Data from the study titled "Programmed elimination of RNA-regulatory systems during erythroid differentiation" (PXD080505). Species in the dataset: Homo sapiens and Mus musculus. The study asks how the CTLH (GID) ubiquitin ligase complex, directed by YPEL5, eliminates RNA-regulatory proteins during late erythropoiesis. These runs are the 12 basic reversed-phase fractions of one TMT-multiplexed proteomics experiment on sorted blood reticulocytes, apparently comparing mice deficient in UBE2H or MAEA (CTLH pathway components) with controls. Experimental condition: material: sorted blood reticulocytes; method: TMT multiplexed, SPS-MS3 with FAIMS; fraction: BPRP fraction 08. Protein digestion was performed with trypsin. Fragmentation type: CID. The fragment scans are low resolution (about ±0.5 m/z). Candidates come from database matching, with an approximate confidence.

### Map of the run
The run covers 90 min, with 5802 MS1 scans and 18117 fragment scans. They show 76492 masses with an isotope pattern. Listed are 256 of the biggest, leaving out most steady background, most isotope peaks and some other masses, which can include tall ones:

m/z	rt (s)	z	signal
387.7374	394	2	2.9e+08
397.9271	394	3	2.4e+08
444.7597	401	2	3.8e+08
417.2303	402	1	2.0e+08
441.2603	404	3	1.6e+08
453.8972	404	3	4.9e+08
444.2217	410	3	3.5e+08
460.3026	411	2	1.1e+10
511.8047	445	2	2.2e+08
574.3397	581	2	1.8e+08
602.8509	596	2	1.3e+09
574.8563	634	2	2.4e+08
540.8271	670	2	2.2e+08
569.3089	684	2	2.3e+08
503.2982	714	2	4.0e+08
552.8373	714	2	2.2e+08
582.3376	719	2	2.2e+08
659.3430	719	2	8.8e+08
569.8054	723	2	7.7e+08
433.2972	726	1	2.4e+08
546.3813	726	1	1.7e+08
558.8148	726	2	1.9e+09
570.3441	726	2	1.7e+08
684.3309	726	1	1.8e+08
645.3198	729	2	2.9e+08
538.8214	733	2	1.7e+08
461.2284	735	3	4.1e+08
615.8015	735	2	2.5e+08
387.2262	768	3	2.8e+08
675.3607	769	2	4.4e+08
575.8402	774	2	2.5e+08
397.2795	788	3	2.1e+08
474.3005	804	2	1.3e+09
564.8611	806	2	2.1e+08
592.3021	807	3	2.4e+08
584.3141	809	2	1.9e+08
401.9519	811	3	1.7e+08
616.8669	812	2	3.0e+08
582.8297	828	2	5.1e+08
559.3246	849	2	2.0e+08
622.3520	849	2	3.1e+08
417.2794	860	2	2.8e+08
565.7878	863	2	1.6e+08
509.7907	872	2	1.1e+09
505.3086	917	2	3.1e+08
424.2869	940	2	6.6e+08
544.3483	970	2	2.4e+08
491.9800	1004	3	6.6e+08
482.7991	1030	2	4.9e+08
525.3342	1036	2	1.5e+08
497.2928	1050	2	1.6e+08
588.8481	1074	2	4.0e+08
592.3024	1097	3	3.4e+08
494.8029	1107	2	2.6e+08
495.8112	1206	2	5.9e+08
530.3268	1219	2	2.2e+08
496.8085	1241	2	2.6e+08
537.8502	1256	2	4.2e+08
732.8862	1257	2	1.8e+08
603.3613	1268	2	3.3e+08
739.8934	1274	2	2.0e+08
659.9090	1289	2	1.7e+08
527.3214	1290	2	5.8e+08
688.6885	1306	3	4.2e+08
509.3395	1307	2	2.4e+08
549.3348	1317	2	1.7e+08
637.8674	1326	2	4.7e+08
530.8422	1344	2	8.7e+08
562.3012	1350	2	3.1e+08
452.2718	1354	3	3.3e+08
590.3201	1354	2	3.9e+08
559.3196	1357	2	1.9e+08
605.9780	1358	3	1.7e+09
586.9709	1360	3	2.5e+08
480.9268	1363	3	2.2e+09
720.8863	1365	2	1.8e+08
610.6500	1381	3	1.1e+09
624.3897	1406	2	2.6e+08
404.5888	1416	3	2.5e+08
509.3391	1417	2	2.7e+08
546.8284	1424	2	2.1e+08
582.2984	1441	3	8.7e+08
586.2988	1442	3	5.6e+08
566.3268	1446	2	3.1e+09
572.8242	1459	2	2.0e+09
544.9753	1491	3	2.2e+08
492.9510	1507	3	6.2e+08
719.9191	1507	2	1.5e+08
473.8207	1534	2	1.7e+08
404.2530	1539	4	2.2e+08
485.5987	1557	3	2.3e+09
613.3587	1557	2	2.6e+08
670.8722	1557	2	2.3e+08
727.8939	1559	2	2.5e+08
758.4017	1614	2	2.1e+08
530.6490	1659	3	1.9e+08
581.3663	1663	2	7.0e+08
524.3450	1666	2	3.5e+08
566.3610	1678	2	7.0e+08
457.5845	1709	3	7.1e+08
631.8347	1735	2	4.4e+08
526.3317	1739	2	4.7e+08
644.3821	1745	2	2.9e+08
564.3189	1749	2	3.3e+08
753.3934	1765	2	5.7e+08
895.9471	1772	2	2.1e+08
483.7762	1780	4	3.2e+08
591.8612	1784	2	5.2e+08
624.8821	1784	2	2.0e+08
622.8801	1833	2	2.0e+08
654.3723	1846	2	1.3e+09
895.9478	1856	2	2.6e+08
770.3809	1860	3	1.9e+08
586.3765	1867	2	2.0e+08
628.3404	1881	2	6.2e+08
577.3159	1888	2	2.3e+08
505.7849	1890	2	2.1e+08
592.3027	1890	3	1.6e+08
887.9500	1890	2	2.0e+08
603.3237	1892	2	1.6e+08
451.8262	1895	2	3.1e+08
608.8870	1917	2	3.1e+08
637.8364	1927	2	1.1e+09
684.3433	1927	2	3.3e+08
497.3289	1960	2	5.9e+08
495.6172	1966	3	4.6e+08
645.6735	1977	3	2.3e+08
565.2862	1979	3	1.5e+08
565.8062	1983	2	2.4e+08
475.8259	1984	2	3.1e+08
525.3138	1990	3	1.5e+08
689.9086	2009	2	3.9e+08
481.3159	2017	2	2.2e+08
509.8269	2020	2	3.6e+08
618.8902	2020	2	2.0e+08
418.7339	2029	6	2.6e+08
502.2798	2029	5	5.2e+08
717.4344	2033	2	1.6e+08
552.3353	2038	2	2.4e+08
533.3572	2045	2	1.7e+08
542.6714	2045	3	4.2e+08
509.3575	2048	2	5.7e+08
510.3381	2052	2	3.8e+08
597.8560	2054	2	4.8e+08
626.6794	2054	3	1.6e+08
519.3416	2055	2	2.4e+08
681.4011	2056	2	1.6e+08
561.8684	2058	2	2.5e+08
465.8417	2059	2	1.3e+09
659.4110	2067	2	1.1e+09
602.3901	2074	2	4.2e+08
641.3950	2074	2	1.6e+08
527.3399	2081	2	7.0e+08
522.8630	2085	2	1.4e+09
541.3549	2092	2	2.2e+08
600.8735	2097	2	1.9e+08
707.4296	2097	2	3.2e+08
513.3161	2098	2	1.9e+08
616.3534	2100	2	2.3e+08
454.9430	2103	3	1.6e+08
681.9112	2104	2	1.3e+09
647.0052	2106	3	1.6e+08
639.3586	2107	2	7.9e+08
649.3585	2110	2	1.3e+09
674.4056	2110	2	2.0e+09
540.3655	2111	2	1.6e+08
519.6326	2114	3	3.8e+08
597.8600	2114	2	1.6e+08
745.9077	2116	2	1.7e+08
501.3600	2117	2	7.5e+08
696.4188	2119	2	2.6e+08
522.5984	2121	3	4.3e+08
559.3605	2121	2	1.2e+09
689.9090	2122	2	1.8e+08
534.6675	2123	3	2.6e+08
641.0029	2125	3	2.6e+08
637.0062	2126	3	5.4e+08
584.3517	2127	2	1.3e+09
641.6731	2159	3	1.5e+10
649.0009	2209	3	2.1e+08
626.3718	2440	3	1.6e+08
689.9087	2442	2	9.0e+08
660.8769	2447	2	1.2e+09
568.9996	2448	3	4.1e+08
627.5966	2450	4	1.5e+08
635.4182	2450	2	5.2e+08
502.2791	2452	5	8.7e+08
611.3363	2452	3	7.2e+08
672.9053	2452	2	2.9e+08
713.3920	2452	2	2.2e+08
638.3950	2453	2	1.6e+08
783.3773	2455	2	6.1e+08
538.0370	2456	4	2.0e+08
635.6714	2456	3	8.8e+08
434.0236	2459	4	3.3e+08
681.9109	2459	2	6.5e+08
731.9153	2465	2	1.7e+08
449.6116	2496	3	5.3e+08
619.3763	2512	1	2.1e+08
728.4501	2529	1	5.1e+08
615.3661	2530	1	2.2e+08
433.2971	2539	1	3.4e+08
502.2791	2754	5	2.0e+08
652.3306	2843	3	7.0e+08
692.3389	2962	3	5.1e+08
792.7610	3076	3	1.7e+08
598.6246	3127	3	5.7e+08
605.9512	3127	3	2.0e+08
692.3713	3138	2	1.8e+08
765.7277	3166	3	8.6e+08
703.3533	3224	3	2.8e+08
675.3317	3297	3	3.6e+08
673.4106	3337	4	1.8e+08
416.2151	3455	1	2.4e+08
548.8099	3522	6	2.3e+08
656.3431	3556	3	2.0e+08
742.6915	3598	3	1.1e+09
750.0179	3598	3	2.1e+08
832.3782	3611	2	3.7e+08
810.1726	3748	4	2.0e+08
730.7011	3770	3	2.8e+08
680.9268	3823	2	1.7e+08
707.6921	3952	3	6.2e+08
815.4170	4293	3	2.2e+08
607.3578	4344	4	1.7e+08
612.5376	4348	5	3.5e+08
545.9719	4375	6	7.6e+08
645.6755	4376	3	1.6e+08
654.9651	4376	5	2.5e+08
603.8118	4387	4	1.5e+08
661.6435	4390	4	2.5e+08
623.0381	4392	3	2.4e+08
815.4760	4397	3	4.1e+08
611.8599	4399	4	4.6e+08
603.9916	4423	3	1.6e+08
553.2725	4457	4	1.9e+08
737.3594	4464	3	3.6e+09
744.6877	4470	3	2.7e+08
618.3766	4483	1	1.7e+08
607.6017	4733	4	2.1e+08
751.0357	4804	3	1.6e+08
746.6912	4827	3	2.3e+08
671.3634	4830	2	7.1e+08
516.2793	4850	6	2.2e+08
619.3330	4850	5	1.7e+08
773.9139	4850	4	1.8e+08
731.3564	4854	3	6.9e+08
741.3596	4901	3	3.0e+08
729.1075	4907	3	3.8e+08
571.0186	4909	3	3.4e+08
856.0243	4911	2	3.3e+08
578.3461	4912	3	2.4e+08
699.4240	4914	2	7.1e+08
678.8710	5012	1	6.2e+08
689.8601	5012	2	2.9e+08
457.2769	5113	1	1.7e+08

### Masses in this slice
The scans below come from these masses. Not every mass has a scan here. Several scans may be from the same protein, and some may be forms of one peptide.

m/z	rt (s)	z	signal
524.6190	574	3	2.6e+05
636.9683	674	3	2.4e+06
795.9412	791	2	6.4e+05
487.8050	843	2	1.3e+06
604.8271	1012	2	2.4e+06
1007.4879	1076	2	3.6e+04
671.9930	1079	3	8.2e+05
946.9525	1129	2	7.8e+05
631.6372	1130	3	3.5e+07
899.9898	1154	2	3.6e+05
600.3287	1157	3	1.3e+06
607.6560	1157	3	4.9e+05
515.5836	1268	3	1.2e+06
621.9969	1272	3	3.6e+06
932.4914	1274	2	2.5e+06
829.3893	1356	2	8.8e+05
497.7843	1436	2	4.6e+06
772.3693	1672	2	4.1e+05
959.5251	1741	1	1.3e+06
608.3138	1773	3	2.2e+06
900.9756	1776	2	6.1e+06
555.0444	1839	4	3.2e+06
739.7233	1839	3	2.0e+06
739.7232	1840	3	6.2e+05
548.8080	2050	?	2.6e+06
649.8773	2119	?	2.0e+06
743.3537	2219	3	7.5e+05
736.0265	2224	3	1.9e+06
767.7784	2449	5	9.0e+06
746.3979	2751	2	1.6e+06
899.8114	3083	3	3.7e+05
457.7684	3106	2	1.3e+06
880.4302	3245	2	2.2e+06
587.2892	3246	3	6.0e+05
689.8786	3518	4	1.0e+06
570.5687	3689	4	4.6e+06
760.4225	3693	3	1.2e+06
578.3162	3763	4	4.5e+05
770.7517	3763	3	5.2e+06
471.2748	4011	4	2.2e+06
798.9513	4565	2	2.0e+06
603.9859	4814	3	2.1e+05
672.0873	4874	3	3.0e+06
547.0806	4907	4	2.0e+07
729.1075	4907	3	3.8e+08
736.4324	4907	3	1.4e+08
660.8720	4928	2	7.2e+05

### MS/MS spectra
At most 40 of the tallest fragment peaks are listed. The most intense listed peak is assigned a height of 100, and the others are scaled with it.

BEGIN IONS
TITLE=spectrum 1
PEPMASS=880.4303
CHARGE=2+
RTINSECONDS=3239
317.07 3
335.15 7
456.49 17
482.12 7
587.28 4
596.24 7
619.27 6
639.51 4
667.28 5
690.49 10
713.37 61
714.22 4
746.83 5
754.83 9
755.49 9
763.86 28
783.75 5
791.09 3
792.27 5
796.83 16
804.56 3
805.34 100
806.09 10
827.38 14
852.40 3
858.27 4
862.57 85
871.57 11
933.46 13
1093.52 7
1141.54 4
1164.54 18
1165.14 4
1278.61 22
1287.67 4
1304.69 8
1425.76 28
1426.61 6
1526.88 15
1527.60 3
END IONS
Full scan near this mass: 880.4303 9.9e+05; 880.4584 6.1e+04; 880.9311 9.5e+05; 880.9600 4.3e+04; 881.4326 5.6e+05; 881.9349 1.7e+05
Interpretation: (tmt)-LIYANEC(cam)ANFTTN
P(correct): 99%
From: Ankyrin-1 (Ank1, Q02357)
Annotation: 335.15 y3+; 482.12 y4+; 596.24 y5+; 667.28 y6+; 827.38 y7+; 1141.54 y10+; 1304.69 y11+; 456.49 b2+; 619.27 b3+; 690.49 b4+; 804.56 b5+; 933.46 b6+; 1093.52 b7+; 1164.54 b8+; 1278.61 b9+; 1425.76 b10+; 1526.88 b11+; 317.07 y3-H2O+; 1287.67 y11-NH3+; 871.57 parent-H2O++; 1426.61 b10+ iso1

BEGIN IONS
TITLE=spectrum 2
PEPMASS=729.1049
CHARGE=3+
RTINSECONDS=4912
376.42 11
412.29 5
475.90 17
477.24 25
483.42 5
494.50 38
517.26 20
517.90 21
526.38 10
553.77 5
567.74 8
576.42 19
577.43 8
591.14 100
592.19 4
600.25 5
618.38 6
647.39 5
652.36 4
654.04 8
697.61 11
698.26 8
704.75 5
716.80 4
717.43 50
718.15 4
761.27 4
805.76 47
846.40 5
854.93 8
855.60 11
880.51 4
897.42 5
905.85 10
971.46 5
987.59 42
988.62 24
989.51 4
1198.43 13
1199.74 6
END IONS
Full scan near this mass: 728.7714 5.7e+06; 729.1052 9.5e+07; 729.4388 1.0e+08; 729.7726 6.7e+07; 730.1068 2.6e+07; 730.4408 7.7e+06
Interpretation: (tmt)-LVPLVQATFPENAVTK(tmt)
P(correct): 99%
From: Ankyrin-1 (Ank1, Q02357)
Annotation: 376.42 y1+; 477.24 y2+; 576.42 y3+; 647.39 y4+; 987.59 y7+; 494.50 y7++; 567.74 y8++; 618.38 y9++; 654.04 y10++; 717.43 y11++; 652.36 b4+; 526.38 b8++; 805.76 b13++; 854.93 b14++; 905.85 b15++; 517.26 b8-H2O++; 591.14 b9-H2O++; 577.43 y3+ iso1; 988.62 y7+ iso1

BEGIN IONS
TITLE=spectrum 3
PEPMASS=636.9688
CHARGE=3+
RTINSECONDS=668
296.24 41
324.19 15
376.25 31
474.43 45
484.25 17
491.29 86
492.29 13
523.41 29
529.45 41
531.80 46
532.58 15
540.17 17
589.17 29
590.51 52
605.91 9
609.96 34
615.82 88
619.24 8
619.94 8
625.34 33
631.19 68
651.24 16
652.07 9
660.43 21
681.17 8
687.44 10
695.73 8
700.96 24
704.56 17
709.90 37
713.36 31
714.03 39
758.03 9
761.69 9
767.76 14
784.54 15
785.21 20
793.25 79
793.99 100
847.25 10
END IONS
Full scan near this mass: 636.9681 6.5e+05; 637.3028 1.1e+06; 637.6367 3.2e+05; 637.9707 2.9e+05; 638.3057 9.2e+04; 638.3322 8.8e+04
Interpretation: C(cam)YC(cam)M(ox)TDDK(tmt)VDK(tmt)
P(correct): 99%
From: Ankyrin-1 (Ank1, Q02357)
Annotation: 376.25 y1+; 491.29 y2+; 590.51 y3+; 474.43 y4++; 531.80 y5++; 713.36 y8++; 793.25 y9++; 529.45 y9+++; 324.19 b2+; 484.25 b3+; 631.19 b4+; 847.25 b6+; 660.43 b8++; 709.90 b9++; 767.76 b10++; 704.56 y8-H2O++; 784.54 y9-H2O++; 651.24 b8-H2O++; 700.96 b9-H2O++; 492.29 y2+ iso1

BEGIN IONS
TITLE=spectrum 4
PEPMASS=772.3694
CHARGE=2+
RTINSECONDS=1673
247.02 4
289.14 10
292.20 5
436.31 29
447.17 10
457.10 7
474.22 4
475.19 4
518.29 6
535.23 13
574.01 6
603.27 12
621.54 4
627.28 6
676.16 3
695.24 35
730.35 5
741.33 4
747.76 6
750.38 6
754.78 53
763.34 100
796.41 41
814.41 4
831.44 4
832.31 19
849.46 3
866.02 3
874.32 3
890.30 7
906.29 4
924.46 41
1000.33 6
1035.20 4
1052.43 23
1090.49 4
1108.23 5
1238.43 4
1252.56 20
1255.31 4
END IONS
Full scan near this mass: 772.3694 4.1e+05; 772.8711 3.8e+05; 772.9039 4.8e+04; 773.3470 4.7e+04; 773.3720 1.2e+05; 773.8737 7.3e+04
Interpretation: QYSLQQTC(cam)VFNR
P(correct): 99%
From: HECT-type E3 ubiquitin transferase (Herc1, E9PZP8)
Annotation: 289.14 y2+; 436.31 y3+; 535.23 y4+; 695.24 y5+; 796.41 y6+; 924.46 y7+; 1052.43 y8+; 1252.56 y10+; 292.20 b2+; 849.46 b7+; 906.29 y7-H2O+; 474.22 b4-H2O+; 603.27 b5-NH3+; 730.35 b6-H2O+; 831.44 b7-H2O+; 832.31 b7-NH3+; 1090.49 b9-H2O+; 1238.43 b10-NH3+; 763.34 parent-H2O++

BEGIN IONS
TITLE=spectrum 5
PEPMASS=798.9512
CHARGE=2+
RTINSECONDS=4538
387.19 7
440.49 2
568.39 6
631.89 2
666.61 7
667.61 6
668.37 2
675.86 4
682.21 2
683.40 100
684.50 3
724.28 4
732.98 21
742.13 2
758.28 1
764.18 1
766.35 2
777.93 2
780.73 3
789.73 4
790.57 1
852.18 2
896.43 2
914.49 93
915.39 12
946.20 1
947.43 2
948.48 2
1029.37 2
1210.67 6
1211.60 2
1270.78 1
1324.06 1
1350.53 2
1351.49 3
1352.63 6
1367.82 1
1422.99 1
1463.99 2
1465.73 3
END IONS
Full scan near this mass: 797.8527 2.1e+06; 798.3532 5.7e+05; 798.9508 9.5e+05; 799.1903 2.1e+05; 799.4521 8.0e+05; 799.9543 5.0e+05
Interpretation: (tmt)-PLQDPPFADLVR
P(correct): 99%
From: E3 ubiquitin-protein ligase RNF123 (Rnf123, Q5XPI3)
Annotation: 387.19 y3+; 914.49 y8+; 440.49 b2+; 568.39 b3+; 683.40 b4+; 1210.67 b9+; 896.43 y8-H2O+; 684.50 b4+ iso1; 915.39 y8+ iso1; 1211.60 b9+ iso1

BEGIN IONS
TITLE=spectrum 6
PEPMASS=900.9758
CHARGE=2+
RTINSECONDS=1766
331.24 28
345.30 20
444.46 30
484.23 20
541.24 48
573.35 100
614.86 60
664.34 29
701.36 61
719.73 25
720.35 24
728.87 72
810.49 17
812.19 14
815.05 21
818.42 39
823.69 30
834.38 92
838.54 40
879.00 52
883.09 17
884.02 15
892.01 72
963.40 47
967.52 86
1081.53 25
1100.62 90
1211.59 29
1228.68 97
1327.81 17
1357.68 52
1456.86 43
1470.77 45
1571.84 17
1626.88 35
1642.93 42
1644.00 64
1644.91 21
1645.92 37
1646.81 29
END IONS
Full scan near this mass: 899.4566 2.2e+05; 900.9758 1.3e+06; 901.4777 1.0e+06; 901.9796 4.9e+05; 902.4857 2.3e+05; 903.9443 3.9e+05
Interpretation: (tmt)-TLEQHENFVEVAR
P(correct): 99%
From: Ankyrin-1 (Ank1, Q02357)
Annotation: 345.30 y3+; 720.35 y6+; 834.38 y7+; 963.40 y8+; 1100.62 y9+; 1228.68 y10+; 1357.68 y11+; 1470.77 y12+; 331.24 b1+; 444.46 b2+; 701.36 b4+; 838.54 b5+; 967.52 b6+; 484.23 b6++; 1081.53 b7+; 1327.81 b9+; 664.34 b9++; 1456.86 b10+; 728.87 b10++; 1626.88 b12+; 810.49 a5+; 573.35 y5+ or b3+; 614.86 y10++ or b8++; 1211.59 b8-NH3+ or y10-NH3+; 892.01 parent-H2O++

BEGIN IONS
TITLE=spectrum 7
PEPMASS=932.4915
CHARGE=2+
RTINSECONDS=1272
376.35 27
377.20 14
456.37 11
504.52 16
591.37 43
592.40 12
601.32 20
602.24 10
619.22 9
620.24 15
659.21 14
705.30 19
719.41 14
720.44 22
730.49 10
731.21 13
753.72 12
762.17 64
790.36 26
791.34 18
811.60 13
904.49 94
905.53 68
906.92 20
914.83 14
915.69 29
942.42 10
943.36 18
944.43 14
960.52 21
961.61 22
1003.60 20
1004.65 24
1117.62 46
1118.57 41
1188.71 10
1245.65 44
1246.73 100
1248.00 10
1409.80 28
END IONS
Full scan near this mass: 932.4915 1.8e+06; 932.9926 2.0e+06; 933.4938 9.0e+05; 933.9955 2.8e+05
Interpretation: ELVNYGANVNAQSQK(tmt)
P(correct): 99%
From: Ankyrin-1 (Ank1, Q02357)
Annotation: 376.35 y1+; 504.52 y2+; 591.37 y3+; 719.41 y4+; 790.36 y5+; 904.49 y6+; 1003.60 y7+; 1117.62 y8+; 1188.71 y9+; 1245.65 y10+; 762.17 y12++; 811.60 y13++; 456.37 b4+; 619.22 b5+; 960.52 b9+; 601.32 b5-H2O+; 659.21 b6-NH3+; 942.42 b9-H2O+; 592.40 y3+ iso1; 905.53 y6+ iso1; 1118.57 y8+ iso1

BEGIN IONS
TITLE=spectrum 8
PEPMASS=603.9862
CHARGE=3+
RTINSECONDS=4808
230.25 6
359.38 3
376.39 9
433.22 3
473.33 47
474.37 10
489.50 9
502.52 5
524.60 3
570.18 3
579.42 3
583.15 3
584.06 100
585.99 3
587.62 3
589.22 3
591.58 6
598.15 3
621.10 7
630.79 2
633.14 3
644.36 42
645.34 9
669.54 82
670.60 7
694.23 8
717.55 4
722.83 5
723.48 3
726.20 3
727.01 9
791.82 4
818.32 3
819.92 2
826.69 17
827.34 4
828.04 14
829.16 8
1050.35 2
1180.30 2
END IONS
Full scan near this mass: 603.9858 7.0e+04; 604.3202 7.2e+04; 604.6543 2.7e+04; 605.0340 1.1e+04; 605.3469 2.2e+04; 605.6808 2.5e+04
Interpretation: (tmt)-ELGDYFVFDPK(tmt) + a sodium ion in place of a proton (+21.982 Da) (site open)
P(correct): 75%
From: Protein diaphanous homolog 1 (Diaph1, O08808), if the peptide is right
Annotation: 376.39 y1+; 473.33 y2+; 502.52 y6++; 584.06 y7++; 644.36 b4+; 669.54 b9++; 598.15 parent-H2O+++; 474.37 y2+ iso1; 645.34 b4+ iso1

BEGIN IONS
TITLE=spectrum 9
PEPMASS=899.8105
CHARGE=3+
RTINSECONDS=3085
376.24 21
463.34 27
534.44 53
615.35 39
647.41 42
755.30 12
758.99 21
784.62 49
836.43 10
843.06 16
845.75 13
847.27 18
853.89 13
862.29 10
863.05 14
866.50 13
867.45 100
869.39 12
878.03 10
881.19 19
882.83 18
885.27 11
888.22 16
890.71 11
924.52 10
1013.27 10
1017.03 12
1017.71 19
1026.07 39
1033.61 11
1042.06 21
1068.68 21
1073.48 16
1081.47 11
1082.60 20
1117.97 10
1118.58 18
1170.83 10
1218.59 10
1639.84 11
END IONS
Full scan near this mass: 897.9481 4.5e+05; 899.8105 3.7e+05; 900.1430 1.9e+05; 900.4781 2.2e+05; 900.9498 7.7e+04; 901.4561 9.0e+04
Interpretation: (tmt)-NGVDINTC(cam)NQNGLNGLHLASK(tmt)
P(correct): 90%
From: Ankyrin-1 (Ank1, Q02357)
Annotation: 376.24 y1+; 463.34 y2+; 534.44 y3+; 647.41 y4+; 784.62 y5+; 1068.68 y8+; 878.03 y14++; 1042.06 y17++; 615.35 b4+; 758.99 b12++; 1026.07 b17++; 1082.60 b18++; 1117.97 b19++; 1017.03 b17-H2O++; 1073.48 b18-H2O++

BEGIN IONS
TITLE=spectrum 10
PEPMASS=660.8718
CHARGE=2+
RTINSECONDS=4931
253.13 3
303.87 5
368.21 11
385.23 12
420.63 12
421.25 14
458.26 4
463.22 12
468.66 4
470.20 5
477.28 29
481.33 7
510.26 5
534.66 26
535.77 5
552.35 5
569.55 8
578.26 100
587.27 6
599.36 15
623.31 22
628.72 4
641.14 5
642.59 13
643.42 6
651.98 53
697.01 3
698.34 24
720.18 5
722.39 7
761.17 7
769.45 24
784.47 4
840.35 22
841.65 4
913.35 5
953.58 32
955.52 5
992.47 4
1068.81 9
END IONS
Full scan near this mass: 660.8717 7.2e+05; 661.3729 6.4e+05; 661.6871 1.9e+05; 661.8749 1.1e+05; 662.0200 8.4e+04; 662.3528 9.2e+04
Interpretation: (tmt)-VNGVVAALDSF
P(correct): 99%
From: Ubiquitin-like modifier-activating enzyme 7 (Uba7, Q9DBK7)
Annotation: 253.13 y2+; 368.21 y3+; 481.33 y4+; 552.35 y5+; 623.31 y6+; 722.39 y7+; 992.47 y10+; 599.36 b4+; 698.34 b5+; 769.45 b6+; 953.58 b8+; 1068.81 b9+; 463.22 y4-H2O+; 651.98 parent-H2O++

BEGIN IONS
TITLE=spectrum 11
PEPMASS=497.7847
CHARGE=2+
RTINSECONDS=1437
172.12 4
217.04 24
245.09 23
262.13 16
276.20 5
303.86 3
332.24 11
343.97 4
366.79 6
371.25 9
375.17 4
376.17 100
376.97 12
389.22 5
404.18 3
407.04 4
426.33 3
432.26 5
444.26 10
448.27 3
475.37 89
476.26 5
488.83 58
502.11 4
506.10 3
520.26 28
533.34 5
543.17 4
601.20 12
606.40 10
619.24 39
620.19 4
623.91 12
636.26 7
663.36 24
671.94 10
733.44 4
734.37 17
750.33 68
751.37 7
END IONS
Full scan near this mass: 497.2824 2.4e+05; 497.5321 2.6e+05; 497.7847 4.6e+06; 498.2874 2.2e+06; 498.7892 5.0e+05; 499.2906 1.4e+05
Interpretation: MLSGMVK(tmt)
P(correct): 99%
From: Lysine--tRNA ligase (Kars1, Q99MN1)
Annotation: 376.17 y1+; 475.37 y2+; 606.40 y3+; 663.36 y4+; 750.33 y5+; 432.26 y6++; 245.09 b2+; 332.24 b3+; 389.22 b4+; 520.26 b5+; 619.24 b6+; 733.44 y5-NH3+; 371.25 b4-H2O+; 502.11 b5-H2O+; 601.20 b6-H2O+; 217.04 a2+; 488.83 parent-H2O++; 476.26 y2+ iso1; 620.19 b6+ iso1; 751.37 y5+ iso1

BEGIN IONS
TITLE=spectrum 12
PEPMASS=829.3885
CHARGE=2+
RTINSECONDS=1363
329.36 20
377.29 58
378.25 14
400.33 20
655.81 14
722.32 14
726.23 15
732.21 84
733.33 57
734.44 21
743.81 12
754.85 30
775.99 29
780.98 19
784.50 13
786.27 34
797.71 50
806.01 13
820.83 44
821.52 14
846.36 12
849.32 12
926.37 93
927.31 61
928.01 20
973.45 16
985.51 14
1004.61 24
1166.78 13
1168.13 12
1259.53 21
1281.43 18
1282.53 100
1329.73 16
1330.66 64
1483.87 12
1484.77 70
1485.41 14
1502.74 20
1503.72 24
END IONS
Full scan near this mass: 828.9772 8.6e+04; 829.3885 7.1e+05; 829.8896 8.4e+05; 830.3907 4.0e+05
Interpretation: (tmt)-VAC(cam)GDLSAYDSDR
P(correct): 99%
From: tRNA (cytidine(32)/guanosine(34)-2'-O)-methyltransferase (Ftsj1, Q8CBC7)
Annotation: 377.29 y3+; 726.23 y6+; 926.37 y8+; 1329.73 y12+; 329.36 b1+; 400.33 b2+; 732.21 b5+; 1166.78 b9+; 1281.43 b10+; 1483.87 b12+; 985.51 b8-H2O+; 820.83 parent-H2O++; 378.25 y3+ iso1; 927.31 y8+ iso1

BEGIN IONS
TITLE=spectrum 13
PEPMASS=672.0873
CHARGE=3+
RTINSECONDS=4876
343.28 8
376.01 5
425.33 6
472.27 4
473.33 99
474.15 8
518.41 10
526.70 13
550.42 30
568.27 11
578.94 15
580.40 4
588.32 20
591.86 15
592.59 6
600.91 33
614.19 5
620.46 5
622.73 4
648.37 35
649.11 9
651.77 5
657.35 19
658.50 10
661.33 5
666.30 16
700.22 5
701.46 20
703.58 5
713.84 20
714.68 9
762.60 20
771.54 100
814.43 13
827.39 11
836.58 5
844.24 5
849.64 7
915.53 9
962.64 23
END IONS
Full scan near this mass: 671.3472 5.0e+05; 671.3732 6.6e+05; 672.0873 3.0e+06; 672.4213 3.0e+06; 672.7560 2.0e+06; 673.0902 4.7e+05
Interpretation: (tmt)-LPQPLAIHTLLDPK(tmt)
P(correct): 99%
From: tRNA (cytidine(32)/guanosine(34)-2'-O)-methyltransferase (Ftsj1, Q8CBC7)
Annotation: 473.33 y2+; 588.32 y3+; 701.46 y4+; 814.43 y5+; 915.53 y6+; 526.70 y7++; 836.58 y13++; 343.28 b1+; 568.27 b3+; 849.64 b6+; 962.64 b7+; 550.42 b8++; 600.91 b9++; 657.35 b10++; 713.84 b11++; 771.54 b12++; 591.86 b9-H2O++; 762.60 b12-H2O++; 648.37 b4-NH3+ or b10-H2O++; 474.15 y2+ iso1

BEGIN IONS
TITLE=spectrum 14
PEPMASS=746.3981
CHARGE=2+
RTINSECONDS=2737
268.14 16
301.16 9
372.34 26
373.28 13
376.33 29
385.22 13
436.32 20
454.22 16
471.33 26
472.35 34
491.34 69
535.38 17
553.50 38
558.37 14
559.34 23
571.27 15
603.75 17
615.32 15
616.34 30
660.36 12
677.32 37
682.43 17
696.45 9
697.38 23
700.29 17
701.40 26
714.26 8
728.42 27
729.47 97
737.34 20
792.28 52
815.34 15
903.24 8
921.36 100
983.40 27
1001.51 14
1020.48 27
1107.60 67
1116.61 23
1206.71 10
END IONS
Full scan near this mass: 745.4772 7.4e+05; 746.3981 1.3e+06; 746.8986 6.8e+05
Interpretation: ATIVSVEDWDK(tmt)
P(correct): 99%
From: E3 ubiquitin-protein ligase RNF123 (Rnf123, Q5XPI3)
Annotation: 376.33 y1+; 491.34 y2+; 677.32 y3+; 792.28 y4+; 921.36 y5+; 1020.48 y6+; 1107.60 y7+; 1206.71 y8+; 603.75 y8++; 385.22 b4+; 472.35 b5+; 571.27 b6+; 700.29 b7+; 815.34 b8+; 1001.51 b9+; 1116.61 b10+; 268.14 b3-H2O+; 454.22 b5-H2O+; 682.43 b7-H2O+; 983.40 b9-H2O+; 660.36 y3-NH3+ or y9++; 737.34 parent-H2O++

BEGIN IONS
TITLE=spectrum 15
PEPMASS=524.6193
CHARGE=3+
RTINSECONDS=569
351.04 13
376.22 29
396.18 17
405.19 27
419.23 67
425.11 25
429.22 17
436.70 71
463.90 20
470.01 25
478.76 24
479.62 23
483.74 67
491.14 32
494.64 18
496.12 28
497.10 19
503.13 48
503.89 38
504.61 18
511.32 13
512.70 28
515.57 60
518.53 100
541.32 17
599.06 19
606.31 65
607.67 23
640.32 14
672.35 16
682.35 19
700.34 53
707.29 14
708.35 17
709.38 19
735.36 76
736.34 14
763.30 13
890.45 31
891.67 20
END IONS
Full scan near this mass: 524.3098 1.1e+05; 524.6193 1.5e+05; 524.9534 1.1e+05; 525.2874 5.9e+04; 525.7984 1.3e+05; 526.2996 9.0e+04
Interpretation: (tmt)-GAAIGTHEDDK(tmt)
P(correct): 99%
From: Inosine-5'-monophosphate dehydrogenase 2 (Impdh2, P24547)
Annotation: 376.22 y1+; 491.14 y2+; 606.31 y3+; 735.36 y4+; 436.70 y5++; 515.57 y7++; 607.67 y9++; 429.22 b3+; 700.34 b6+; 419.23 b7++; 483.74 b8++; 541.32 b9++; 682.35 b6-H2O+; 518.53 parent-H2O+++; 736.34 y4+ iso1

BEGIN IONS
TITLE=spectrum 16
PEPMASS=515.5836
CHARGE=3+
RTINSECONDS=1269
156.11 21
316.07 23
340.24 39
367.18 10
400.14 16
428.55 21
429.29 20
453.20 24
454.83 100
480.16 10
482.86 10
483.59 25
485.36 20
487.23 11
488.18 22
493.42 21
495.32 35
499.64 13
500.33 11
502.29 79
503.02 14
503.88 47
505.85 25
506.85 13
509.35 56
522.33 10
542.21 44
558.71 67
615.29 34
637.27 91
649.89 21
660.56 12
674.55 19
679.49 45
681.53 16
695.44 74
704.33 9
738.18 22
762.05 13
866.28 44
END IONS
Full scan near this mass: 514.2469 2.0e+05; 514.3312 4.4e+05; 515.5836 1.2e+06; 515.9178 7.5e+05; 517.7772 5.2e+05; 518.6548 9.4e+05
Interpretation: (tmt)-YEDTQHILC(cam)H
P(correct): 99%
From: Ankyrin-1 (Ank1, Q02357)
Annotation: 156.11 y1+; 316.07 y2+; 429.29 y3+; 542.21 y4+; 679.49 y5+; 340.24 y5++; 454.83 y7++; 522.33 b2+; 637.27 b3+; 738.18 b4+; 866.28 b5+; 502.29 b6++; 558.71 b7++; 615.29 b8++; 695.44 b9++; 493.42 b6-H2O++

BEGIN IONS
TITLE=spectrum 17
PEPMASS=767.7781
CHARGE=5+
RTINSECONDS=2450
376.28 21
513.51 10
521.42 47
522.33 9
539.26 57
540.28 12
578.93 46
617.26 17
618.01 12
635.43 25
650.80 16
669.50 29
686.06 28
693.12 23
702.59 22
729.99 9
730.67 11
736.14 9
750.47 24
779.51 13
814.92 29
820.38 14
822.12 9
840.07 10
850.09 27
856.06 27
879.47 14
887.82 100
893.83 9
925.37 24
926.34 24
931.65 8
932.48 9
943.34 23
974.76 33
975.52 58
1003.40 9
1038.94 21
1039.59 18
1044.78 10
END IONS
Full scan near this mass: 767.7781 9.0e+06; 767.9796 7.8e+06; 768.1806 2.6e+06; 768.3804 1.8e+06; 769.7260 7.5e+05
Interpretation: (tmt)-QLNQTASAPNHTADNGVGAEEETLDPNQYYK(tmt) isolated at M+1
P(correct): 85%
From: Lysine--tRNA ligase (Kars1, Q99MN1)
Annotation: 376.28 y1+; 539.26 y2+; 702.59 y3+; 578.93 y7++; 635.43 y8++; 686.06 y9++; 750.47 y10++; 879.47 y12++; 840.07 b14++; 974.76 b17++; 521.42 y2-H2O+ or y6++; 540.28 y2+ iso1

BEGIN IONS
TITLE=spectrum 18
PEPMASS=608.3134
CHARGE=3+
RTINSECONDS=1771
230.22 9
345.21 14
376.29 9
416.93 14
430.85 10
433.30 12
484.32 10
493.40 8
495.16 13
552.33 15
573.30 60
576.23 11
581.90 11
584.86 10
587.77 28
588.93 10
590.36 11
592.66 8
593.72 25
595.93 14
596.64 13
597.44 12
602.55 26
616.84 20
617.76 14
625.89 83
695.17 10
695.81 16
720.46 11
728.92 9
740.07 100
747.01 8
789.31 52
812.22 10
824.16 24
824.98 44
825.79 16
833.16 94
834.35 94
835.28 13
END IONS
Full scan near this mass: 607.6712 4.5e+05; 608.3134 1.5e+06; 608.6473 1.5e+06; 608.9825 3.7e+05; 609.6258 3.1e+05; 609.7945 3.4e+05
Relative to scan 6, the neutral mass is about 21.98 Da heavier. The peaks in common include scan 6's y3+ and y6+. Shifted by that mass, divided by the ion's charge: that scan's b6++ to 495.16, b10++ to 740.07.
Interpretation: (tmt)-TLEQHENFVEVAR and a sodium ion in place of a proton (+21.982 Da), position not fixed by the fragments
P(correct): 90%
From: Ankyrin-1 (Ank1, Q02357)
Annotation: 345.21 y3+; 720.46 y6+; 493.40 y8++; 747.01 y12++; 495.16 b6++; 552.33 b7++; 740.07 b10++; 789.31 b11++; 824.98 b12++; 573.30 y5+ or b3+; 616.84 b8-H2O++ or y10-H2O++; 625.89 y10++ or b8++; 602.55 parent-H2O+++

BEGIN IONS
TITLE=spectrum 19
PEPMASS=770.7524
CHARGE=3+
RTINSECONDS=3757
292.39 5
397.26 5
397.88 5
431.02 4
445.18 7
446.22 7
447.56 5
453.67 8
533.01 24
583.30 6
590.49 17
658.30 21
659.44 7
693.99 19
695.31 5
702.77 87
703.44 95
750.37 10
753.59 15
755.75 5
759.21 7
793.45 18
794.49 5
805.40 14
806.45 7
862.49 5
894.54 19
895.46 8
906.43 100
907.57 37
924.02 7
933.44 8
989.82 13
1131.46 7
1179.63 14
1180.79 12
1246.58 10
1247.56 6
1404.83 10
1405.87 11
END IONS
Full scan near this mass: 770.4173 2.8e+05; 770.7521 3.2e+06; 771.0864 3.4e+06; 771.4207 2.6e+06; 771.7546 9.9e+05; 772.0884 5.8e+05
Interpretation: (tmt)-GASVNFTPQN(deam)GITPLHIASR
P(correct): 98%
From: Ankyrin-1 (Ank1, Q02357)
Annotation: 583.30 y5+; 292.39 y5++; 793.45 y7+; 397.26 y7++; 894.54 y8+; 533.01 y10++; 1179.63 y11+; 590.49 y11++; 1404.83 y13+; 702.77 y13++; 753.59 y14++; 445.18 b3+; 658.30 b5+; 805.40 b6+; 906.43 b7+; 453.67 b7++; 1131.46 b9+; 1246.58 b10+; 759.21 b13++; 989.82 b17++; 693.99 y13-H2O++; 750.37 b13-H2O++; 924.02 b16-H2O++; 933.44 y17++ or b16++; 659.44 b5+ iso1; 794.49 y7+ iso1; 806.45 b6+ iso1; 895.46 y8+ iso1; 907.57 b7+ iso1; 1180.79 y11+ iso1; 1247.56 b10+ iso1; 1405.87 y13+ iso1

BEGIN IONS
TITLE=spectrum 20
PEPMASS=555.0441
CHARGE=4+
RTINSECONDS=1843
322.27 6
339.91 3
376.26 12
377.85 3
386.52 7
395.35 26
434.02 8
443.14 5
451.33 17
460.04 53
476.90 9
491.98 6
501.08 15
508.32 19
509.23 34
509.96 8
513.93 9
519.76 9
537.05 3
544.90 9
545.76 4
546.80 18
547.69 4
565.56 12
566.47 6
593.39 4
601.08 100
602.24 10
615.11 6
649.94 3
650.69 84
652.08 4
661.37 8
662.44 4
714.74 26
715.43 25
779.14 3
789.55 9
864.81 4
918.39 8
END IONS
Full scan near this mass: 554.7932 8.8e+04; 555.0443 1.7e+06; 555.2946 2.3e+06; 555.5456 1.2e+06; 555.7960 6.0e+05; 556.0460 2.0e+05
Interpretation: (tmt)-TESNQEVANPEHYIK(tmt)
P(correct): 99%
From: Eukaryotic translation initiation factor 4E (Eif4e, P63073)
Annotation: 376.26 y1+; 789.55 y4+; 508.32 y6++; 565.56 y7++; 601.08 y8++; 779.14 y11++; 519.76 y11+++; 661.37 b4+; 509.23 b7++; 544.90 b8++; 864.81 b13++; 460.04 b2+ or y5++; 650.69 y9++ or b10++; 714.74 b11++ or y10++; 662.44 b4+ iso1

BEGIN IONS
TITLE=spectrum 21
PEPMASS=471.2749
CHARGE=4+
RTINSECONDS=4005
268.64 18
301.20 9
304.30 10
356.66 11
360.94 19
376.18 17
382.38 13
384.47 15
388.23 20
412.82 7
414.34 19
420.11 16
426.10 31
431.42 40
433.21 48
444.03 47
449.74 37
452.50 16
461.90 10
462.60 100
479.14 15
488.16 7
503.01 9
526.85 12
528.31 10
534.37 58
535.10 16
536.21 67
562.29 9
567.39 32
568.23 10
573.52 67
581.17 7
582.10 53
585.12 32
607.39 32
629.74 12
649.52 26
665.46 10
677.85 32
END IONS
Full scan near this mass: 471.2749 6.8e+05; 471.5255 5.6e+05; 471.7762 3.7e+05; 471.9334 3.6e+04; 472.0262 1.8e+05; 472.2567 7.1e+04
Interpretation: (tmt)-ALNGFT(-h2o)PLHIAC(cam)K(tmt)
P(correct): 85%
From: Ankyrin-1 (Ank1, Q02357) (or a close relative)
Annotation: 376.18 y1+; 536.21 y2+; 268.64 y2++; 607.39 y3+; 304.30 y3++; 534.37 y7++; 356.66 y7+++; 384.47 y8+++; 649.52 y9++; 677.85 y10++; 452.50 y10+++; 301.20 b1+; 414.34 b2+; 528.31 b3+; 585.12 b4+; 582.10 b9++

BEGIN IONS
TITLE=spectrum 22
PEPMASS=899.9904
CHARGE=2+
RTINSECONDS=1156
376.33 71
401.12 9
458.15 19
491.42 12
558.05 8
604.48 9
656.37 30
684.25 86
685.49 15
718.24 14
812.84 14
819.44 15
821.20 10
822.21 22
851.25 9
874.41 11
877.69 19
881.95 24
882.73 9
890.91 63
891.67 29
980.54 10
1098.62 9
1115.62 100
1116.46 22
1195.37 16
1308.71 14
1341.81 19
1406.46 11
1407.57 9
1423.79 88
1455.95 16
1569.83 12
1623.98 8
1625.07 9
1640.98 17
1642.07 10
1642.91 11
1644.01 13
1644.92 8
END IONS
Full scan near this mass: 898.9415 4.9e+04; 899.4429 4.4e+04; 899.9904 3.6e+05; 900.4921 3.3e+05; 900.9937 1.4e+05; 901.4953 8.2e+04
Interpretation: (tmt)-NGGPEPQATNIDK(tmt)
P(correct): 99%
From: Terminal uridylyltransferase 7 (Tut7, Q5BLK4)
Annotation: 376.33 y1+; 491.42 y2+; 604.48 y3+; 718.24 y4+; 819.44 y5+; 1115.62 y8+; 1341.81 y10+; 1455.95 y12+; 401.12 b2+; 458.15 b3+; 684.25 b5+; 980.54 b8+; 1308.71 b11+; 1423.79 b12+; 1098.62 y8-NH3+; 656.37 a5+; 890.91 parent-H2O++; 1116.46 y8+ iso1

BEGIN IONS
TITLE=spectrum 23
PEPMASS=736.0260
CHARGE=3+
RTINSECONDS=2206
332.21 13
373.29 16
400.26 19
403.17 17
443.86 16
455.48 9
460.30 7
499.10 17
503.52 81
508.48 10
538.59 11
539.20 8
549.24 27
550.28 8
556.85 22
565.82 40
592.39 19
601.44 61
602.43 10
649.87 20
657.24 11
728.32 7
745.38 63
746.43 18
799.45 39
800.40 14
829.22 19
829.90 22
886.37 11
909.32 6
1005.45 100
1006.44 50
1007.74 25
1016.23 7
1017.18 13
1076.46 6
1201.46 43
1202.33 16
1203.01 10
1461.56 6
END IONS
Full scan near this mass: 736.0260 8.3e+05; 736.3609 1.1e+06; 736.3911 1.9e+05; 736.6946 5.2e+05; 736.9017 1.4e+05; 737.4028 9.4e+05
Interpretation: (tmt)-GPASDAASEDAPYPVC(cam)TLR
P(correct): 99%
From: Ubiquitin-like modifier-activating enzyme 7 (Uba7, Q9DBK7)
Annotation: 549.24 y4+; 745.38 y6+; 373.29 y6++; 1005.45 y8+; 503.52 y8++; 1076.46 y9+; 538.59 y9++; 657.24 b5+; 799.45 b7+; 400.26 b7++; 886.37 b8+; 443.86 b8++; 508.48 b9++; 565.82 b10++; 1201.46 b11+; 601.44 b11++; 649.87 b12++; 1461.56 b13+; 829.22 b15++; 909.32 b16++; 1016.23 b18++; 556.85 b10-H2O++; 592.39 b11-H2O++; 550.28 y4+ iso1; 746.43 y6+ iso1; 800.40 b7+ iso1; 1006.44 y8+ iso1; 1202.33 b11+ iso1

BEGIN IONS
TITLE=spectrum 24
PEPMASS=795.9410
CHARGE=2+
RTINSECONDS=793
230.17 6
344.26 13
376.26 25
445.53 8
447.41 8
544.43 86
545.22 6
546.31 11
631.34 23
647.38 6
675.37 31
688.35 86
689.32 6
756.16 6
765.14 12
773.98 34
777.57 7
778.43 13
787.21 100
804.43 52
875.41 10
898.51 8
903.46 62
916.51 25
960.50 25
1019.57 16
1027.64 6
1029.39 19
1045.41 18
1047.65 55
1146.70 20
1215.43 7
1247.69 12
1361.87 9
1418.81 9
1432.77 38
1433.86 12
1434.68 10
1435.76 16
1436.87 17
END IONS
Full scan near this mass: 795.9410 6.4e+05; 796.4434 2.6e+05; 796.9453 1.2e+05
Interpretation: (tmt)-NTTEEVGSPAK(tmt)
P(correct): 99%
From: Terminal uridylyltransferase 7 (Tut7, Q5BLK4)
Annotation: 376.26 y1+; 447.41 y2+; 544.43 y3+; 631.34 y4+; 688.35 y5+; 916.51 y7+; 1045.41 y8+; 1146.70 y9+; 1247.69 y10+; 344.26 b1+; 546.31 b3+; 675.37 b4+; 804.43 b5+; 903.46 b6+; 960.50 b7+; 1047.65 b8+; 1215.43 b10+; 898.51 y7-H2O+; 1027.64 y8-H2O+; 1029.39 b8-H2O+; 647.38 a4+; 1019.57 a8+; 787.21 parent-H2O++; 689.32 y5+ iso1

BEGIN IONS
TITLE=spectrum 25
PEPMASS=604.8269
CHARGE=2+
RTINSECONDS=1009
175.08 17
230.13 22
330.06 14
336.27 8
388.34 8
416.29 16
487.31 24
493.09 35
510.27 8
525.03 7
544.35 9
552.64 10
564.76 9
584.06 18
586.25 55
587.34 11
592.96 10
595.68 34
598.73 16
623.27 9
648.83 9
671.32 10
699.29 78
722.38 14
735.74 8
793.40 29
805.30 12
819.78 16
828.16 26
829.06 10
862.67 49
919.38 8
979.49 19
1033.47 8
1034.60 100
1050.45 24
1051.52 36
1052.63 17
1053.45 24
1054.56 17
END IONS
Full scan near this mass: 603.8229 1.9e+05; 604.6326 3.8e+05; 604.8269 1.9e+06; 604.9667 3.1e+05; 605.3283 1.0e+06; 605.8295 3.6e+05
Interpretation: (tmt)-GEAVIYGDR
P(correct): 99%
From: Lysosomal cholesterol signaling protein (Gpr155, A2AWR3)
Annotation: 175.08 y1+; 510.27 y4+; 623.27 y5+; 722.38 y6+; 793.40 y7+; 416.29 b2+; 487.31 b3+; 586.25 b4+; 699.29 b5+; 862.67 b6+; 919.38 b7+; 1034.60 b8+; 330.06 y3-NH3+; 595.68 parent-H2O++; 587.34 b4+ iso1

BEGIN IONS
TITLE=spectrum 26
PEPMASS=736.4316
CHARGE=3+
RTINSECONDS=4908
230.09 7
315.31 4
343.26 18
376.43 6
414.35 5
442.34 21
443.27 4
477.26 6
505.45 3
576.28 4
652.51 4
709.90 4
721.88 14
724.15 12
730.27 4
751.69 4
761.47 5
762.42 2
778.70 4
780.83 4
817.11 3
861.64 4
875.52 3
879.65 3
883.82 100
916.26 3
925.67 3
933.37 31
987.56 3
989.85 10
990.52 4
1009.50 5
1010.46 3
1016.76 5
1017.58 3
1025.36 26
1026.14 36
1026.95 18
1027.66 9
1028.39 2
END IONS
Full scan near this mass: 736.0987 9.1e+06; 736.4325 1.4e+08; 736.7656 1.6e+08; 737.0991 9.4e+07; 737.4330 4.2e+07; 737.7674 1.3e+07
Compared with scan 2, this peptide measures about 21.98 Da heavier. Shared peaks include scan 2's b4+, y2+ and y3+. Moved by the same mass, divided by the ion's charge: scan 2's y7+ to 1009.50, y7++ to 505.45.
Interpretation: (tmt)-LVPLVQATFPENAVTK(tmt), carrying a sodium ion in place of a proton (+21.982 Da) at an undetermined site
P(correct): 90%
From: Ankyrin-1 (Ank1, Q02357)
Annotation: 477.26 y2+; 576.28 y3+; 761.47 y5+; 1009.50 y7+; 505.45 y7++; 883.82 y14++; 933.37 y15++; 343.26 b1+; 442.34 b2+; 652.51 b4+; 879.65 b6+; 724.15 b11++; 861.64 b6-H2O+; 315.31 a1+; 414.35 a2+; 443.27 b2+ iso1; 762.42 y5+ iso1; 1010.46 y7+ iso1

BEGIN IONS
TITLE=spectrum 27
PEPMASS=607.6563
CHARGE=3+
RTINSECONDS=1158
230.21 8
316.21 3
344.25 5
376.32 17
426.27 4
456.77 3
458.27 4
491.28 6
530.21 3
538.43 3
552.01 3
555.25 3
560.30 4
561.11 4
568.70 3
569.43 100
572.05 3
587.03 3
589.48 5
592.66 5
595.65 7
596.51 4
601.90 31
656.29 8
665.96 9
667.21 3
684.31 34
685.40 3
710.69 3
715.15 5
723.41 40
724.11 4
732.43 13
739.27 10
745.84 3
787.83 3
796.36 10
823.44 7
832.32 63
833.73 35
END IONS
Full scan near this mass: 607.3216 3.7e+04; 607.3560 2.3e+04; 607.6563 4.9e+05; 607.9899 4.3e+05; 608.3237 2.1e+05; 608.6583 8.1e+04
Against scan 22, this peptide measures about 21.98 Da heavier. Shared peaks include scan 22's b3+, b5+ and y1+.
Interpretation: (tmt)-NGGPEPQATNIDK(tmt) + a sodium ion in place of a proton (+21.982 Da) (site open)
P(correct): 90%
From: Terminal uridylyltransferase 7 (Tut7, Q5BLK4)
Annotation: 376.32 y1+; 456.77 y6++; 569.43 y8++; 739.27 y12++; 344.25 b1+; 458.27 b3+; 555.25 b4+; 684.31 b5+; 723.41 b12++; 823.44 y5-H2O+; 316.21 a1+; 656.29 a5+; 601.90 parent-H2O+++; 685.40 b5+ iso1

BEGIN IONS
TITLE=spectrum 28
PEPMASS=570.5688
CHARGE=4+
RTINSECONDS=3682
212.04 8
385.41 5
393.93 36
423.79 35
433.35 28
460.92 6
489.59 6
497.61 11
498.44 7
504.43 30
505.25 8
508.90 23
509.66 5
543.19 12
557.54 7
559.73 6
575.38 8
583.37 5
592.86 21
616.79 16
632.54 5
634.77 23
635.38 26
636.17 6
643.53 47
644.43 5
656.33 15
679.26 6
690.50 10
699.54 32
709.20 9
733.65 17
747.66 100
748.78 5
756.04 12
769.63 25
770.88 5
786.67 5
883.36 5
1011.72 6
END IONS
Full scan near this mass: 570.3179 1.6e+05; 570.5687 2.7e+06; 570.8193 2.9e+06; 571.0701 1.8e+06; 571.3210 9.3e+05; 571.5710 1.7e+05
Interpretation: (tmt)-LAELLLEHDAHPNAAGK(tmt) with a sodium ion in place of a proton (+21.982 Da); the site is not settled
P(correct): 90%
From: Ankyrin-1 (Ank1, Q02357)
Annotation: 433.35 y2+; 504.43 y3+; 575.38 y4+; 786.67 y6+; 393.93 y6++; 423.79 y10+++; 699.54 y11++; 756.04 y12++; 543.19 b3+; 656.33 b4+; 769.63 b5+; 1011.72 b7+; 643.53 b9++; 747.66 b11++; 592.86 b14+++; 690.50 y11-H2O++; 616.79 b15+++ or y15-H2O+++; 634.77 y10++ or b9-H2O++; 505.25 y3+ iso1

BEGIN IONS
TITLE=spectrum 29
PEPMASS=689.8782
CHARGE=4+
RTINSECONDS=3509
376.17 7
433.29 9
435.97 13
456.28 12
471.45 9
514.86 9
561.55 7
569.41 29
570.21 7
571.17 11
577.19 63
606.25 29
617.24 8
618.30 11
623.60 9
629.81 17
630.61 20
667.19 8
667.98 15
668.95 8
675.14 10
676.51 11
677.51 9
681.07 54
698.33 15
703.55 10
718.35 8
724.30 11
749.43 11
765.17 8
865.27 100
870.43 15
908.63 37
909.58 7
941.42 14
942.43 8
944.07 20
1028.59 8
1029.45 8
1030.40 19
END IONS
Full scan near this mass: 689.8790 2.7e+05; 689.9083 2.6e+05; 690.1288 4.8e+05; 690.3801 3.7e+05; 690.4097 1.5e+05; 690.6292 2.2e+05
Interpretation: (tmt)-LLLEN(deam)GASPNLATTAGHTPLHTAAR
P(correct): 85%
From: Ankyrin-1 (Ank1, Q02357)
Annotation: 617.24 y12++; 667.19 y13++; 865.27 y17++; 577.19 y17+++; 908.63 y18++; 606.25 y18+++; 944.07 y19++; 629.81 y19+++; 1030.40 y21++; 456.28 b2+; 569.41 b3+; 698.33 b4+; 870.43 b6+; 941.42 b7+; 1028.59 b8+; 514.86 b8++; 942.43 b7+ iso1

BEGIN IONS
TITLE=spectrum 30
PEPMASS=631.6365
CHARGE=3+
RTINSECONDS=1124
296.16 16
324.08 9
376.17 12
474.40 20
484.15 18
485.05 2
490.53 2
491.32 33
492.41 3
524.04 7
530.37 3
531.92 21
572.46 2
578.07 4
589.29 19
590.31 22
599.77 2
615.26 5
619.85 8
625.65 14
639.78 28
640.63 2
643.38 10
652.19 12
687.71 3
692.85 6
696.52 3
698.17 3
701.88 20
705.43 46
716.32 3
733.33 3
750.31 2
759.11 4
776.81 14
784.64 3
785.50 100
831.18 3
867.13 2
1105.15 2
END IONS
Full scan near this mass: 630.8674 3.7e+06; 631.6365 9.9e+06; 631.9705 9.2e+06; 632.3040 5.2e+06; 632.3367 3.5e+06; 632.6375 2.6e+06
Relative to scan 3, this peptide measures about 16.00 Da lighter. Recurring here: that scan's b2+, b3+, y1+, y2+, y3+ and y5++. Shifted by that mass, divided by the ion's charge: scan 3's b4+ to 615.26, b6+ to 831.18, b8++ to 652.19, b9++ to 701.88, y8++ to 705.43.
Interpretation: C(cam)YC(cam)MTDDK(tmt)VDK(tmt)
P(correct): 99%
From: Ankyrin-1 (Ank1, Q02357)
Annotation: 376.17 y1+; 491.32 y2+; 590.31 y3+; 531.92 y5++; 589.29 y6++; 639.78 y7++; 705.43 y8++; 785.50 y9++; 867.13 y10++; 324.08 b2+; 484.15 b3+; 615.26 b4+; 716.32 b5+; 831.18 b6+; 652.19 b8++; 701.88 b9++; 696.52 y8-H2O++; 698.17 b5-H2O+; 643.38 b8-H2O++; 692.85 b9-H2O++; 750.31 b10-H2O++; 296.16 a2+ or y3++; 625.65 parent-H2O+++; 485.05 b3+ iso1; 492.41 y2+ iso1

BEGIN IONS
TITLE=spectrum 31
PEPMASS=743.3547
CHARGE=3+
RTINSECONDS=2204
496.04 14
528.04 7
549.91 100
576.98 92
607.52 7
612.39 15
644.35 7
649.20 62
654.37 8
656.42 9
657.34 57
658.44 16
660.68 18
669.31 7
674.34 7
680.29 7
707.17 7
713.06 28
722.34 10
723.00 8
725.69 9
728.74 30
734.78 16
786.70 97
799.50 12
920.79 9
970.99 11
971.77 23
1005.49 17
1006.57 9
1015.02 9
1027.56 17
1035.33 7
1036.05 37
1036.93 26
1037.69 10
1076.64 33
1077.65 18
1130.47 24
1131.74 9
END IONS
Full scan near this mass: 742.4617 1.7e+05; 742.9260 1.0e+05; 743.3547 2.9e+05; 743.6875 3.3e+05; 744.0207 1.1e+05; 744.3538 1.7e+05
Interpretation: (tmt)-GPASDAASEDAPYPVC(cam)TLR and a sodium ion in place of a proton (+21.982 Da), position not fixed by the fragments
P(correct): 40%
From: Ubiquitin-like modifier-activating enzyme 7 (Uba7, Q9DBK7), if the peptide is right
Annotation: 1005.49 y8+; 1076.64 y9+; 607.52 y10++; 786.70 y14++; 971.77 y18++; 657.34 b5+; 799.50 b7+; 576.98 b10++; 612.39 b11++; 920.79 b16++; 970.99 b17++; 1027.56 b18++; 658.44 b5+ iso1; 1006.57 y8+ iso1; 1077.65 y9+ iso1

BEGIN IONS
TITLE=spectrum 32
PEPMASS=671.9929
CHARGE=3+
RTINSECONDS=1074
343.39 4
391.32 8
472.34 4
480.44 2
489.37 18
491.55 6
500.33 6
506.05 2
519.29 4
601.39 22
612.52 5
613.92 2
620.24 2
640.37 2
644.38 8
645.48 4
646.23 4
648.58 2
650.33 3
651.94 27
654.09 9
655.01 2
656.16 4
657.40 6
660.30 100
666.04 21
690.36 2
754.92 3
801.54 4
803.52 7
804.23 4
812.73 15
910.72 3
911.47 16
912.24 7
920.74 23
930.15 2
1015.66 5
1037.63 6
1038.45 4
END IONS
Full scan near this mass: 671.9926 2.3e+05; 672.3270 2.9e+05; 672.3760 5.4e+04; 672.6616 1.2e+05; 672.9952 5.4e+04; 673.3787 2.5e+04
Interpretation: (tmt)-LNGSVVTDGEREDSER with a sodium ion in place of a proton (+21.982 Da) (unlocalised)
P(correct): 90%
From: Tubulin-specific chaperone cofactor E-like protein (Tbcel, Q8C5W3)
Annotation: 391.32 y3+; 343.39 b1+; 601.39 b4+; 1037.63 b8+; 612.52 b10++; 690.36 b11++; 754.92 b12++; 812.73 b13++; 911.47 b15-H2O++; 489.37 y8++ or y4-NH3+; 920.74 b15++ or y7+; 666.04 parent-H2O+++; 1038.45 b8+ iso1

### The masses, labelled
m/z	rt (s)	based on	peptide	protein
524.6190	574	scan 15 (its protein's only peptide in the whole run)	(tmt)-GAAIGTHEDDK(tmt)	Impdh2 (rests on one peptide)
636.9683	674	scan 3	C(cam)YC(cam)M(ox)TDDK(tmt)VDK(tmt)	Ank1
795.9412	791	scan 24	(tmt)-NTTEEVGSPAK(tmt)	Tut7
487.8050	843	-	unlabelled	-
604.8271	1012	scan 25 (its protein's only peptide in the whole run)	(tmt)-GEAVIYGDR	Gpr155 (rests on one peptide)
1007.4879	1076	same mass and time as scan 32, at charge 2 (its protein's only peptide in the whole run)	(tmt)-LNGSVVTDGEREDSER, carrying a sodium ion in place of a proton (+21.982 Da) at an undetermined site	Tbcel (rests on one peptide)
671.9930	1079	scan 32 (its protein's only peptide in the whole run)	(tmt)-LNGSVVTDGEREDSER with a sodium ion in place of a proton (+21.982 Da); the site is not settled	Tbcel (rests on one peptide)
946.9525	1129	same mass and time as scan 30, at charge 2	C(cam)YC(cam)MTDDK(tmt)VDK(tmt)	Ank1
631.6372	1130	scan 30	C(cam)YC(cam)MTDDK(tmt)VDK(tmt)	Ank1
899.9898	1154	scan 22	(tmt)-NGGPEPQATNIDK(tmt)	Tut7
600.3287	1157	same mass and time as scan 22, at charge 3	(tmt)-NGGPEPQATNIDK(tmt)	Tut7
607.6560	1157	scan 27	(tmt)-NGGPEPQATNIDK(tmt) with a sodium ion in place of a proton (+21.982 Da) (unlocalised)	Tut7
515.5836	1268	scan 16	(tmt)-YEDTQHILC(cam)H	Ank1
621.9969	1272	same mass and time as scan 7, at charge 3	ELVNYGANVNAQSQK(tmt)	Ank1
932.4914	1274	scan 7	ELVNYGANVNAQSQK(tmt)	Ank1
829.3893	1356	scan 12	(tmt)-VAC(cam)GDLSAYDSDR	Ftsj1
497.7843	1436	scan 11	MLSGMVK(tmt)	Kars1
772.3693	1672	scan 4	QYSLQQTC(cam)VFNR	Herc1
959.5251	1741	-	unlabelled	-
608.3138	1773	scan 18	(tmt)-TLEQHENFVEVAR + a sodium ion in place of a proton (+21.982 Da) (site open)	Ank1
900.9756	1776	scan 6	(tmt)-TLEQHENFVEVAR	Ank1
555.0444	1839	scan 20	(tmt)-TESNQEVANPEHYIK(tmt)	Eif4e
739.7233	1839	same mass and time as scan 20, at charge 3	(tmt)-TESNQEVANPEHYIK(tmt)	Eif4e
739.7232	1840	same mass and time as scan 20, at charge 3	(tmt)-TESNQEVANPEHYIK(tmt)	Eif4e
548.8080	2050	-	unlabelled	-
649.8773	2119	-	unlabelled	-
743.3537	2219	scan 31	(tmt)-GPASDAASEDAPYPVC(cam)TLR with a sodium ion in place of a proton (+21.982 Da) (unlocalised) (only a guess)	Uba7, if the peptide is right
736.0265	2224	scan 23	(tmt)-GPASDAASEDAPYPVC(cam)TLR	Uba7
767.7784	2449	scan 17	(tmt)-QLNQTASAPNHTADNGVGAEEETLDPNQYYK(tmt) isolated at M+1	Kars1
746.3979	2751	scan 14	ATIVSVEDWDK(tmt)	Rnf123
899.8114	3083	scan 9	(tmt)-NGVDINTC(cam)NQNGLNGLHLASK(tmt)	Ank1
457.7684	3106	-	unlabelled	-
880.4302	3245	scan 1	(tmt)-LIYANEC(cam)ANFTTN	Ank1
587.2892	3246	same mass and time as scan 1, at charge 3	(tmt)-LIYANEC(cam)ANFTTN	Ank1
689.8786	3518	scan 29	(tmt)-LLLEN(deam)GASPNLATTAGHTPLHTAAR	Ank1
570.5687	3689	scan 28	(tmt)-LAELLLEHDAHPNAAGK(tmt) plus a sodium ion in place of a proton (+21.982 Da), site not determined	Ank1
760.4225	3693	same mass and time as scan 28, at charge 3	(tmt)-LAELLLEHDAHPNAAGK(tmt) + a sodium ion in place of a proton (+21.982 Da) (site open)	Ank1
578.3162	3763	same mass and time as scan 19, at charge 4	(tmt)-GASVNFTPQN(deam)GITPLHIASR	Ank1
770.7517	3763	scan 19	(tmt)-GASVNFTPQN(deam)GITPLHIASR	Ank1
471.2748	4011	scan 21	(tmt)-ALNGFT(-h2o)PLHIAC(cam)K(tmt)	Ank1 (or a close relative)
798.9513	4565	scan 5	(tmt)-PLQDPPFADLVR	Rnf123
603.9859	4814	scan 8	(tmt)-ELGDYFVFDPK(tmt), carrying a sodium ion in place of a proton (+21.982 Da) at an undetermined site (uncertain)	Diaph1, if the peptide is right
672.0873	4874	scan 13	(tmt)-LPQPLAIHTLLDPK(tmt)	Ftsj1
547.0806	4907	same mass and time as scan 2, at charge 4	(tmt)-LVPLVQATFPENAVTK(tmt)	Ank1
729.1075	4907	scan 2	(tmt)-LVPLVQATFPENAVTK(tmt)	Ank1
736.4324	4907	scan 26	(tmt)-LVPLVQATFPENAVTK(tmt), carrying a sodium ion in place of a proton (+21.982 Da) at an undetermined site	Ank1
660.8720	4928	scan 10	(tmt)-VNGVVAALDSF	Uba7

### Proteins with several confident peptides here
- Scans 1, 2, 3, 6, 7, 9, 16, 18, 19, 21, 26, 28, 29 and 30: 11 peptides of Ankyrin-1 (Ank1, Q02357). These scans cover residues 30-50, 92-106, 225-244, 364-376, 484-508, 547-563, 1083-1098, 1190-1202, 1254-1277 and 1345-1354 of its 1862 residues. 1 of the peptides could also come from a close relative.
- Scans 5 and 14: 2 peptides of E3 ubiquitin-protein ligase RNF123 (Rnf123, Q5XPI3). These scans cover residues 263-274 and 1293-1303 of its 1314 residues.
- Scans 10 and 23: 2 peptides of Ubiquitin-like modifier-activating enzyme 7 (Uba7, Q9DBK7). These scans cover residues 519-529 and 571-589 of its 977 residues. Scan 31 may belong here too.
- Scans 11 and 17: 2 peptides of Lysine--tRNA ligase (Kars1, Q99MN1). These scans cover residues 46-76 and 355-361 of its 595 residues.
- Scans 12 and 13: 2 peptides of tRNA (cytidine(32)/guanosine(34)-2'-O)-methyltransferase (Ftsj1, Q8CBC7). These scans cover residues 236-248 and 303-316 of its 324 residues.
- Scans 22, 24 and 27: 2 peptides of Terminal uridylyltransferase 7 (Tut7, Q5BLK4). These scans cover residues 659-671 and 698-708 of its 1491 residues.